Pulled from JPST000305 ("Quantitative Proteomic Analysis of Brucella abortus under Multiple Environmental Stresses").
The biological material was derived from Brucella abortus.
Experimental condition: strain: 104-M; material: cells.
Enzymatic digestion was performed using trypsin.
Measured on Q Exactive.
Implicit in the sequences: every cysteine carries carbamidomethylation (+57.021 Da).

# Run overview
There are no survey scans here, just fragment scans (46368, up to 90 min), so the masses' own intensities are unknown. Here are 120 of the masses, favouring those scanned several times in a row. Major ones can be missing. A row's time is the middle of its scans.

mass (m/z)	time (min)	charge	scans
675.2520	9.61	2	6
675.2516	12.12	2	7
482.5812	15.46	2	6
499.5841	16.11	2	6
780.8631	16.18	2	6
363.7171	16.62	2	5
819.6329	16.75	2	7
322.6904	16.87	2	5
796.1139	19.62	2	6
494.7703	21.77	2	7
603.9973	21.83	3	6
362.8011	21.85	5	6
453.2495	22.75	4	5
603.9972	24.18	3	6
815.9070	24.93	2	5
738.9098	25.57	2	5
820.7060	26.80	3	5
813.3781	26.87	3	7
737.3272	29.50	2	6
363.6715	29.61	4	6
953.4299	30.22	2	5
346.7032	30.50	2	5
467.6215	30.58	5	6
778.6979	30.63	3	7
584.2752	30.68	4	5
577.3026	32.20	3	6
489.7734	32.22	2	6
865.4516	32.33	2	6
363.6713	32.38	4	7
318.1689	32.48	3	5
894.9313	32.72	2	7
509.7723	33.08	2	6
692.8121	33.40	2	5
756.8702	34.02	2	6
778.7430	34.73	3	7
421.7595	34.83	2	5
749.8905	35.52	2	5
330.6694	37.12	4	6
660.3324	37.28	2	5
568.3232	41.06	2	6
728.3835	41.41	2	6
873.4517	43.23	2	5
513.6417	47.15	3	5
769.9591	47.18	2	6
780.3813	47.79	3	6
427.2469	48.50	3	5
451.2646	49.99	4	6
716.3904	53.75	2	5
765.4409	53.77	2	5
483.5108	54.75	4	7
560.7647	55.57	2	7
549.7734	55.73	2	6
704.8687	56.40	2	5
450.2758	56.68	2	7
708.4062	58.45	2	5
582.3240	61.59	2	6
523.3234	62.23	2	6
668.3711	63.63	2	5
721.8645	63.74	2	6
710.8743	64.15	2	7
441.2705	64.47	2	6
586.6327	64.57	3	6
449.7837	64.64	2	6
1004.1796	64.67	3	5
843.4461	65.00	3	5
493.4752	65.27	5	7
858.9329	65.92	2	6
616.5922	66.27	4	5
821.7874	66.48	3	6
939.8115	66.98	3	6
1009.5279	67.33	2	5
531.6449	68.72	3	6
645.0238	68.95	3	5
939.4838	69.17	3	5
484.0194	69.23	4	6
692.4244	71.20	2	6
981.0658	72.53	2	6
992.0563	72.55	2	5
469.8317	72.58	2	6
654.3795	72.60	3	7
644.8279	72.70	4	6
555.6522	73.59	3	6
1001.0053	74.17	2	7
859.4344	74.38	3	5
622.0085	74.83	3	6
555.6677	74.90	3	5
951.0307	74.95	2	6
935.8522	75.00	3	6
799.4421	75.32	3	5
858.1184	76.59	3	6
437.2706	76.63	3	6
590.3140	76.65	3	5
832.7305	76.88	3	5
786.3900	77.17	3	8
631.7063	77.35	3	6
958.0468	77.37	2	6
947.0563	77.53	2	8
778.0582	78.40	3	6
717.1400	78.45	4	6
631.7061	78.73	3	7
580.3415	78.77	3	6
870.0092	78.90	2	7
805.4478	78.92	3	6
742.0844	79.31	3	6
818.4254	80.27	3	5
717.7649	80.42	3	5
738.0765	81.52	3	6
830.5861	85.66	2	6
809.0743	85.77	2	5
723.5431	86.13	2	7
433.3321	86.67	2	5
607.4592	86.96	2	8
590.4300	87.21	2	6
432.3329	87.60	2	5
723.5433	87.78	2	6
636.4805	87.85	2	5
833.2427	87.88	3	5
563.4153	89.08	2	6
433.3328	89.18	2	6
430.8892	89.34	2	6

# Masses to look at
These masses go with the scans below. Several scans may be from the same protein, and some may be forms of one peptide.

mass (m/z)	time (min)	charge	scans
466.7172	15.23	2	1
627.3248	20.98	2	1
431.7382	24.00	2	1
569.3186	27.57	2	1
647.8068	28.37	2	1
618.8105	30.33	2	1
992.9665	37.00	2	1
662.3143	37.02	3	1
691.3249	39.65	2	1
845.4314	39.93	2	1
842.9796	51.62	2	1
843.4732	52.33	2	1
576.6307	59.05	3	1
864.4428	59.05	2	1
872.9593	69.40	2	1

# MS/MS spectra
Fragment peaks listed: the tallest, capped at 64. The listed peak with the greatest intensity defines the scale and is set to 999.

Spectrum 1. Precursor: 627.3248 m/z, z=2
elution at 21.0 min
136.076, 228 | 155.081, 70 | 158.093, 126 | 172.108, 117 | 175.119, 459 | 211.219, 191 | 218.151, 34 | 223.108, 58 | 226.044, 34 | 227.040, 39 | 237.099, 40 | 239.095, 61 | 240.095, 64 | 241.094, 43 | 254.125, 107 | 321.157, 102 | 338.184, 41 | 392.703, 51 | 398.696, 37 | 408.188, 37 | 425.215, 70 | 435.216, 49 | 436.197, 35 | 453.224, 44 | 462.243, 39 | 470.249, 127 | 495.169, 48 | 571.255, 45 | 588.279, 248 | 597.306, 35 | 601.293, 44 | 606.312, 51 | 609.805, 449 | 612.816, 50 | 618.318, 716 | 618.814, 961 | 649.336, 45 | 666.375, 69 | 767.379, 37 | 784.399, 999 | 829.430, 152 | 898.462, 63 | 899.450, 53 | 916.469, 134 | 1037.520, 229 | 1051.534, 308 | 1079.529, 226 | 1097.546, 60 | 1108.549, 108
ID: QANRPVYSYR
Match confidence: 99%
Source protein: cytochrome-c oxidase (ccoN, Q57EZ7)
Assignments: [(175.119, "y1"), (338.184, "y2"), (425.215, "y3"), (588.279, "y4"), (784.399, "y6"), (392.703, "y6++"), (470.249, "b4"), (666.375, "b6"), (829.430, "b7"), (916.469, "b8"), (1079.529, "b9"), (158.093, "y1-NH3"), (321.157, "y2-NH3"), (408.188, "y3-NH3"), (571.255, "y4-NH3"), (767.379, "y6-NH3"), (462.243, "y7-NH3++"), (1037.520, "y8-NH3"), (1108.549, "y9-NH3"), (453.224, "b4-NH3"), (649.336, "b6-NH3"), (898.462, "b8-H2O"), (172.108, "a2"), (1051.534, "a9"), (618.318, "prec-H2O++"), (618.814, "prec-NH3++"), (136.076, "imm(Y)")]

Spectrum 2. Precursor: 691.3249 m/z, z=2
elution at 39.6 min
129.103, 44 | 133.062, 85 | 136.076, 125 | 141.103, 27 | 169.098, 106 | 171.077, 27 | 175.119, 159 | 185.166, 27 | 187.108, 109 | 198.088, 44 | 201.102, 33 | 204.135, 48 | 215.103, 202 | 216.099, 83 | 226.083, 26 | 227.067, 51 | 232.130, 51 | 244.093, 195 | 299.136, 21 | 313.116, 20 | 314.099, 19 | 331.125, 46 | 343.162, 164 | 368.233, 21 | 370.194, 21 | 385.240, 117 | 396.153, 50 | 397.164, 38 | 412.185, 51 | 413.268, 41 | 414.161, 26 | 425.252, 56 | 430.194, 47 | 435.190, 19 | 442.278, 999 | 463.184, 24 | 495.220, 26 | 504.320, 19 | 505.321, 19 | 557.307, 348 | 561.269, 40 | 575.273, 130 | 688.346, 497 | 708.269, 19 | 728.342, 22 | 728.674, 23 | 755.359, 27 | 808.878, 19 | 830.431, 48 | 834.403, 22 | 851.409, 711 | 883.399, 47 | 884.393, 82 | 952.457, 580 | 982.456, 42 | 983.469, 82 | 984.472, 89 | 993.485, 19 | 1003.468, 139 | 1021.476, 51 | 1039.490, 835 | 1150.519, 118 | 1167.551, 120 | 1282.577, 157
ID: VDQSTYMDGPIR
Match confidence: 99%
Source protein: cytochrome-c oxidase (ccoN, Q57EZ7)
Assignments: [(175.119, "y1"), (442.278, "y4"), (557.307, "y5"), (688.346, "y6"), (851.409, "y7"), (952.457, "y8"), (1039.490, "y9"), (1167.551, "y10"), (1282.577, "y11"), (215.103, "b2"), (343.162, "b3"), (430.194, "b4"), (368.233, "y3-NH3"), (425.252, "y4-NH3"), (1021.476, "y9-H2O"), (1150.519, "y10-NH3"), (575.273, "y10-H2O++"), (412.185, "b4-H2O"), (187.108, "a2"), (198.088, "internal QS-H2O"), (216.099, "internal QS"), (244.093, "internal DQ"), (313.116, "internal DQS-H2O"), (331.125, "internal DQS"), (136.076, "imm(Y)")]

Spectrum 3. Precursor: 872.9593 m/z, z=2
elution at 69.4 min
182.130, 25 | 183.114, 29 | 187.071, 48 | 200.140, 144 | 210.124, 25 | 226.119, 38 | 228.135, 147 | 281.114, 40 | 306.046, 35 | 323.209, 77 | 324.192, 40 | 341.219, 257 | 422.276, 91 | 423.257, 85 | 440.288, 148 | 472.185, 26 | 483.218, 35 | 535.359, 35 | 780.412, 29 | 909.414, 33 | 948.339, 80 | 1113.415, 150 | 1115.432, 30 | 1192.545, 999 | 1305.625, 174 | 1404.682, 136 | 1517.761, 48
ID: QVIVLPWSAMTSEAGR
Match confidence: 90%
Source protein: HlyD family secretion protein (BruAb2_0317, Q579D4)
Assignments: [(909.414, "y9"), (1192.545, "y11"), (1305.625, "y12"), (1404.682, "y13"), (1517.761, "y14"), (228.135, "b2"), (341.219, "b3"), (440.288, "b4"), (210.124, "b2-H2O"), (323.209, "b3-H2O"), (324.192, "b3-NH3"), (422.276, "b4-H2O"), (423.257, "b4-NH3"), (535.359, "b5-H2O"), (200.140, "a2")]

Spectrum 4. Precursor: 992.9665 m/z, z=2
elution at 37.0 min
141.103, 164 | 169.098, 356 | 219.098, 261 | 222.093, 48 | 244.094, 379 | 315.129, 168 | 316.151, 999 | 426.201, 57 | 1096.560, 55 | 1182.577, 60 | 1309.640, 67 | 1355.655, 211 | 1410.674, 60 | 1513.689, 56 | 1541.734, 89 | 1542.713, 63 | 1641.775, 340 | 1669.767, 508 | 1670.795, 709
ID: NEAPMGGTRPVAGATMQPAE
Match confidence: 90%
Source protein: cytochrome-c oxidase (ccoN, Q57EZ7)
Assignments: [(219.098, "y2"), (316.151, "y3"), (1670.795, "y17"), (244.094, "b2"), (315.129, "b3"), (1309.640, "b14"), (1410.674, "b15"), (1541.734, "b16"), (1669.767, "b17"), (426.201, "y4-H2O"), (141.103, "internal AP-CO"), (169.098, "internal AP")]

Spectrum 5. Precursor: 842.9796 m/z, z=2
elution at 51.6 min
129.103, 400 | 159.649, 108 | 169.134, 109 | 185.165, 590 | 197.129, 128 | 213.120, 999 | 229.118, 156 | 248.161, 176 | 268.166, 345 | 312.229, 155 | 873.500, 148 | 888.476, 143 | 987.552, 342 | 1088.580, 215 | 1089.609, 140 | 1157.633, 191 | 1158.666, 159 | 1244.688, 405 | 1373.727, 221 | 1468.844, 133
ID: VIVESGLNNGELIVTK
Match confidence: 90%
Source protein: HlyD family secretion protein (BruAb2_0317, Q579D4)
Assignments: [(248.161, "y2"), (873.500, "y8"), (987.552, "y9"), (1244.688, "y12"), (1373.727, "y13"), (312.229, "b3"), (129.103, "y1-H2O"), (185.165, "a2"), (229.118, "internal VE")]

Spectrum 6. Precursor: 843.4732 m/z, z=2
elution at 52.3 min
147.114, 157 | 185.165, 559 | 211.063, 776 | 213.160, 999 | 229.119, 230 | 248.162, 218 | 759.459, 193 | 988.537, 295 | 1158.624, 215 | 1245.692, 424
ID: VIVESGLNN[+0.9840]GELIVTK
Match confidence: 80%
Close rivals: VIVESGLN[+0.9840]NGELIVTK [5%]
Source protein: HlyD family secretion protein (BruAb2_0317, Q579D4)
Assignments under the best match: [(147.114, "y1"), (248.162, "y2"), (759.459, "y7"), (988.537, "y9"), (213.160, "b2"), (185.165, "a2"), (229.119, "internal VE")]

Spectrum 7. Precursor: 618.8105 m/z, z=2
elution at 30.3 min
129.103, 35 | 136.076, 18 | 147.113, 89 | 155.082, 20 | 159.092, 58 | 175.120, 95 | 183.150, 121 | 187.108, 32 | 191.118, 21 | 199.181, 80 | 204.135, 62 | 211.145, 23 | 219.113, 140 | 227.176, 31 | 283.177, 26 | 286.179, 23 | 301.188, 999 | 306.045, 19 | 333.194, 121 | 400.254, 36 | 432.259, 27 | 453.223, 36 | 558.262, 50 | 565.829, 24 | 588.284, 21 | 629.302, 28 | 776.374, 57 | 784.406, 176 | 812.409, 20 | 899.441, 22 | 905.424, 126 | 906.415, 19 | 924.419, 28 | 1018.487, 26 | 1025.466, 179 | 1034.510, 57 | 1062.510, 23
Relative to scan 1, the neutral mass is about 17.03 Da lighter. Shared peaks include scan 1's y1, y4 and y6. Moved by the same mass: that scan's b4 to 453.223, b7 to 812.409, b8 to 899.441, b9 to 1062.510.
ID: [-17.0265]-QANRPVYSYR
Match confidence: 90%
Source protein: cytochrome-c oxidase (ccoN, Q57EZ7)
Assignments: [(175.120, "y1"), (588.284, "y4"), (784.406, "y6"), (453.223, "b4"), (812.409, "b7"), (899.441, "b8"), (1062.510, "b9"), (155.082, "a2"), (1034.510, "a9"), (136.076, "imm(Y)")]

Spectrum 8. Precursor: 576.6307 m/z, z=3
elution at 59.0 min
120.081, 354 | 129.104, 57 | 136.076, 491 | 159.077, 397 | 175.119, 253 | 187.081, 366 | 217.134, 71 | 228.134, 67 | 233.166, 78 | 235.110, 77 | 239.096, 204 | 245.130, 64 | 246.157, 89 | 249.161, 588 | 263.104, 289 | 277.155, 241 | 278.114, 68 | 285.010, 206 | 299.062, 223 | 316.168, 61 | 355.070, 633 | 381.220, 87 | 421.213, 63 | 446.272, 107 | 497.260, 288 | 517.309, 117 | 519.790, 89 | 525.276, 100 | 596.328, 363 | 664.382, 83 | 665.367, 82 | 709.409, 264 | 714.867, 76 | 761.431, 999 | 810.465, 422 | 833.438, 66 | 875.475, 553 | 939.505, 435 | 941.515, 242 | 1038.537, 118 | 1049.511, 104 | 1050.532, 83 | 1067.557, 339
ID: DAIFDVQETLVNHAR
Match confidence: 99%
Source protein: HlyD family secretion protein (BruAb2_0317, Q579D4)
Assignments: [(175.119, "y1"), (246.157, "y2"), (497.260, "y4"), (596.328, "y5"), (709.409, "y6"), (810.465, "y7"), (939.505, "y8"), (1067.557, "y9"), (714.867, "y12++"), (1050.532, "y9-NH3"), (525.276, "y9-H2O++"), (159.077, "a2"), (120.081, "imm(F)")]
Probable co-eluting peptide: IYNPFAASLR/2 at m/z 576.32, with b2 277.155, y4 446.272, y5 517.309, y6 664.382, y7 761.431, y8 875.475, y9 1038.537

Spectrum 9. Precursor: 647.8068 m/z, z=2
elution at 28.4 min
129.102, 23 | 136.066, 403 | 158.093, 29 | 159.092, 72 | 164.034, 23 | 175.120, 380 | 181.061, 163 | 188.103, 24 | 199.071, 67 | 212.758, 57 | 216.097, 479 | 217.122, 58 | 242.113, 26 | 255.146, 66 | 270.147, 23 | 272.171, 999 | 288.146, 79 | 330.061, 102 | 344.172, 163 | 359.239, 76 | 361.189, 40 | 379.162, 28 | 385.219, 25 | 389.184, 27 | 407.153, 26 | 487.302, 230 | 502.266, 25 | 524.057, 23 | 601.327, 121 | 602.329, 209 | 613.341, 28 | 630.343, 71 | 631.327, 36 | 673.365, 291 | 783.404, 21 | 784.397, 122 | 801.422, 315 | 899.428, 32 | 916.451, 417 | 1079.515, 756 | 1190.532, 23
ID: SQYDQADQALR
Match confidence: 99%
Source protein: HlyD family secretion protein (BruAb2_0317, Q579D4)
Assignments: [(175.120, "y1"), (359.239, "y3"), (487.302, "y4"), (602.329, "y5"), (673.365, "y6"), (801.422, "y7"), (916.451, "y8"), (1079.515, "y9"), (216.097, "b2"), (379.162, "b3"), (158.093, "y1-NH3"), (783.404, "y7-H2O"), (784.397, "y7-NH3"), (899.428, "y8-NH3"), (1190.532, "y10-NH3"), (199.071, "b2-NH3"), (188.103, "a2")]

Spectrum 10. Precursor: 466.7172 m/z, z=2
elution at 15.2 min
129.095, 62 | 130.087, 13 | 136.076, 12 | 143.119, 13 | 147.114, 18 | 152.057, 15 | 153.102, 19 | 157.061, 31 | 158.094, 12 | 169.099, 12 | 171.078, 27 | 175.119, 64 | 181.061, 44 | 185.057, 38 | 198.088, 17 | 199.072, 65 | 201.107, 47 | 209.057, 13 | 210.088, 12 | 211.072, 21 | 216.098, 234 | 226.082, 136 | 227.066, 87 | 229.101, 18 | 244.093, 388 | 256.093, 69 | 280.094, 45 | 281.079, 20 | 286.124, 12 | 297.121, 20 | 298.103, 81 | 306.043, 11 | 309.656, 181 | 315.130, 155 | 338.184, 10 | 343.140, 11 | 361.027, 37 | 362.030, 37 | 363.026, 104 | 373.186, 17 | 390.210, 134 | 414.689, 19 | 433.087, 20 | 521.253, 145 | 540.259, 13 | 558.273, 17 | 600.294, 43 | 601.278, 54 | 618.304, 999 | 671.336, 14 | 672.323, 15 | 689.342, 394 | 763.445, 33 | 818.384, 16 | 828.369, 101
Compared with scan 4, the neutral mass is about 1052.50 Da lighter. Recurring here: scan 4's b2 and b3. Moved by the same mass: scan 4's y17 to 618.304 (y6 here).
ID: NEAPMGGTR
Match confidence: 99%
Source protein: cytochrome-c oxidase (ccoN, Q57EZ7)
Assignments: [(175.119, "y1"), (390.210, "y4"), (521.253, "y5"), (618.304, "y6"), (309.656, "y6++"), (689.342, "y7"), (818.384, "y8"), (244.093, "b2"), (315.130, "b3"), (158.094, "y1-NH3"), (373.186, "y4-NH3"), (600.294, "y6-H2O"), (601.278, "y6-NH3"), (671.336, "y7-H2O"), (226.082, "b2-H2O"), (227.066, "b2-NH3"), (297.121, "b3-H2O"), (298.103, "b3-NH3"), (216.098, "a2"), (169.099, "internal AP"), (201.107, "internal PM-CO"), (229.101, "internal PM"), (286.124, "internal PMG")]

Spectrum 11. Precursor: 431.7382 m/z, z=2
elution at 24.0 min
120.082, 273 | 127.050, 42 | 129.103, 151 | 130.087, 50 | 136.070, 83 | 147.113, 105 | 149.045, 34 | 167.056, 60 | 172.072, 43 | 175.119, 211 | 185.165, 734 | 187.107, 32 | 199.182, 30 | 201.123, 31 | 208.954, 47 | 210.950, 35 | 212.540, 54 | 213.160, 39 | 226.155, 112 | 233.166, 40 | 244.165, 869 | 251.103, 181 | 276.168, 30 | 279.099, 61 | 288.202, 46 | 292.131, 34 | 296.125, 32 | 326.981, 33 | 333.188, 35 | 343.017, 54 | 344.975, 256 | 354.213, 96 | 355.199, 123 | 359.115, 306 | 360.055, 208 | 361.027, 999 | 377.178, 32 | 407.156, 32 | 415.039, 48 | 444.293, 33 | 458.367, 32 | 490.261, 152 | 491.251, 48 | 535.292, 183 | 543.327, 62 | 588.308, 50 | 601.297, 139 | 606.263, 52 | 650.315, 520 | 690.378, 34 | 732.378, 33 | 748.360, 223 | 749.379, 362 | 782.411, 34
ID: LVDYQPK
Match confidence: 99%
Source protein: HlyD family secretion protein (BruAb2_0317, Q579D4)
Assignments: [(147.113, "y1"), (244.165, "y2"), (535.292, "y4"), (650.315, "y5"), (749.379, "y6"), (213.160, "b2"), (491.251, "b4"), (129.103, "y1-H2O"), (130.087, "y1-NH3"), (226.155, "y2-H2O"), (354.213, "y3-H2O"), (355.199, "y3-NH3"), (601.297, "b5-H2O"), (185.165, "a2"), (251.103, "internal DY-CO"), (279.099, "internal DY"), (292.131, "internal YQ"), (407.156, "internal DYQ")]

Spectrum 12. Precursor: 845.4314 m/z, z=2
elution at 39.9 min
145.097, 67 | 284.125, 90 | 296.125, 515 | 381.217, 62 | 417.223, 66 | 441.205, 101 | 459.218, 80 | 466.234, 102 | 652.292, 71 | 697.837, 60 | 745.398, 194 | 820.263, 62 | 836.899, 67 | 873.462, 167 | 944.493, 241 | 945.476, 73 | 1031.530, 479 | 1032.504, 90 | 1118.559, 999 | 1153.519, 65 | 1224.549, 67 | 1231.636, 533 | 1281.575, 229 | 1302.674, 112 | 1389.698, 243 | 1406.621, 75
ID: TAQSALSSAQSQLGNAR
Match confidence: 99%
Source protein: HlyD family secretion protein (BruAb2_0317, Q579D4)
Assignments: [(417.223, "y4"), (745.398, "y7"), (873.462, "y8"), (944.493, "y9"), (1031.530, "y10"), (1118.559, "y11"), (1231.636, "y12"), (1302.674, "y13"), (1389.698, "y14"), (459.218, "b5"), (945.476, "b10"), (1032.504, "b11"), (284.125, "b3-NH3"), (441.205, "b5-H2O"), (145.097, "a2")]

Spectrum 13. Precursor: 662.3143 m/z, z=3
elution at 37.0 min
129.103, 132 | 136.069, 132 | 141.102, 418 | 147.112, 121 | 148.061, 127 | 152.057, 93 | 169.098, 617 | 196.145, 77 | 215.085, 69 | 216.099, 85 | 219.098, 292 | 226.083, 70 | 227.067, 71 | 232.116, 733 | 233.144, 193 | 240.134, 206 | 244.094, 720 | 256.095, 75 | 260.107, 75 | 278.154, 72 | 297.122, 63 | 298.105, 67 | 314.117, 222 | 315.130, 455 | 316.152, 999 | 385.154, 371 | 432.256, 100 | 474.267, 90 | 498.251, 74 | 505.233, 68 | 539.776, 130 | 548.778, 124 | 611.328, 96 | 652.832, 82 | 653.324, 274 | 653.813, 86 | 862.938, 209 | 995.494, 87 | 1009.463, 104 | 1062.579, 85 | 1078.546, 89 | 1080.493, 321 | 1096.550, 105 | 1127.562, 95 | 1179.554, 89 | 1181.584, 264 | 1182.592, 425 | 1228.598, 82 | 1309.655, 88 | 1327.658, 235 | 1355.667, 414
Same neutral mass as scan 4, in a different charge state and at about the same time. The peaks in common include that scan's b2, b3, y2 and y3.
ID: NEAPMGGTRPVAGATMQPAE
Match confidence: 90%
Source protein: cytochrome-c oxidase (ccoN, Q57EZ7)
Assignments: [(148.061, "y1"), (219.098, "y2"), (316.152, "y3"), (244.094, "b2"), (315.130, "b3"), (1181.584, "b12"), (226.083, "b2-H2O"), (227.067, "b2-NH3"), (297.122, "b3-H2O"), (298.105, "b3-NH3"), (216.099, "a2")]

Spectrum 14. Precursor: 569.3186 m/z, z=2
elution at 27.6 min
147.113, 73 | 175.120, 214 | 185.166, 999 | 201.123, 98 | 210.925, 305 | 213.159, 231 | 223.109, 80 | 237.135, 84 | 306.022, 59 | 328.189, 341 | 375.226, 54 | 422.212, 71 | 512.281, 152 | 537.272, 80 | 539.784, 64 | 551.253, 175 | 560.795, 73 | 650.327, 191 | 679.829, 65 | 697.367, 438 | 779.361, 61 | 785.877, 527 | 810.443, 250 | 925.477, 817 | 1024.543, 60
ID: LVDIGQHVEK
Match confidence: 99%
Source protein: HlyD family secretion protein (BruAb2_0317, Q579D4)
Assignments: [(147.113, "y1"), (375.226, "y3"), (512.281, "y4"), (697.367, "y6"), (810.443, "y7"), (925.477, "y8"), (1024.543, "y9"), (213.159, "b2"), (328.189, "b3"), (185.166, "a2"), (560.795, "prec-NH3++"), (237.135, "internal HV"), (422.212, "internal GQHV")]

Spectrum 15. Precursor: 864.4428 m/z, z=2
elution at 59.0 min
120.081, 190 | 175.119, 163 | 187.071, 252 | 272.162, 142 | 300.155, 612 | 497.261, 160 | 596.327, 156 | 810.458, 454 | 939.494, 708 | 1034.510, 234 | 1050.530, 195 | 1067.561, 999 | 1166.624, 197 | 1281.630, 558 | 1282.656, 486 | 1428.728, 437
Same neutral mass as scan 8, at another charge and at about the same time. The peaks in common include that scan's y1, y4, y5, y7, y8 and y9.
ID: DAIFDVQETLVNHAR
Match confidence: 99%
Source protein: HlyD family secretion protein (BruAb2_0317, Q579D4)
Assignments: [(175.119, "y1"), (497.261, "y4"), (596.327, "y5"), (810.458, "y7"), (939.494, "y8"), (1067.561, "y9"), (1166.624, "y10"), (1428.728, "y12"), (187.071, "b2"), (300.155, "b3"), (1050.530, "y9-NH3"), (272.162, "a3"), (120.081, "imm(F)")]

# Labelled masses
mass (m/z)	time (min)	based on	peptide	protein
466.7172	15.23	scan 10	NEAPMGGTR	ccoN
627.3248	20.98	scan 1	QANRPVYSYR	ccoN
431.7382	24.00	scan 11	LVDYQPK	HlyD family secretion protein (Q579D4)
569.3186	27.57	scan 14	LVDIGQHVEK	HlyD family secretion protein (Q579D4)
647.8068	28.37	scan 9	SQYDQADQALR	HlyD family secretion protein (Q579D4)
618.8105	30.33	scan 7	[-17.0265]-QANRPVYSYR	ccoN
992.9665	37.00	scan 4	NEAPMGGTRPVAGATMQPAE	ccoN
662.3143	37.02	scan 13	NEAPMGGTRPVAGATMQPAE	ccoN
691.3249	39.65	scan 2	VDQSTYMDGPIR	ccoN
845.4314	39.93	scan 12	TAQSALSSAQSQLGNAR	HlyD family secretion protein (Q579D4)
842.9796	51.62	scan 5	VIVESGLNNGELIVTK	HlyD family secretion protein (Q579D4)
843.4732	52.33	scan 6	VIVESGLNN[+0.9840]GELIVTK (site uncertain)	HlyD family secretion protein (Q579D4)
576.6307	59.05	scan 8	DAIFDVQETLVNHAR	HlyD family secretion protein (Q579D4)
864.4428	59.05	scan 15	DAIFDVQETLVNHAR	HlyD family secretion protein (Q579D4)
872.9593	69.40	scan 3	QVIVLPWSAMTSEAGR	HlyD family secretion protein (Q579D4)

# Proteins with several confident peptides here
- Scans 1, 2, 4, 7, 10 and 13: 4 peptides of cytochrome-c oxidase (ccoN, Q57EZ7). These scans cover residues 60-71, 286-295 and 522-541 of its 541 residues.
- Scans 3, 5, 6, 8, 9, 11, 12, 14 and 15: 7 peptides of HlyD family secretion protein (BruAb2_0317, Q579D4). These scans cover residues 49-55, 82-91, 143-170, 213-227, 291-306 and 334-349 of its 372 residues.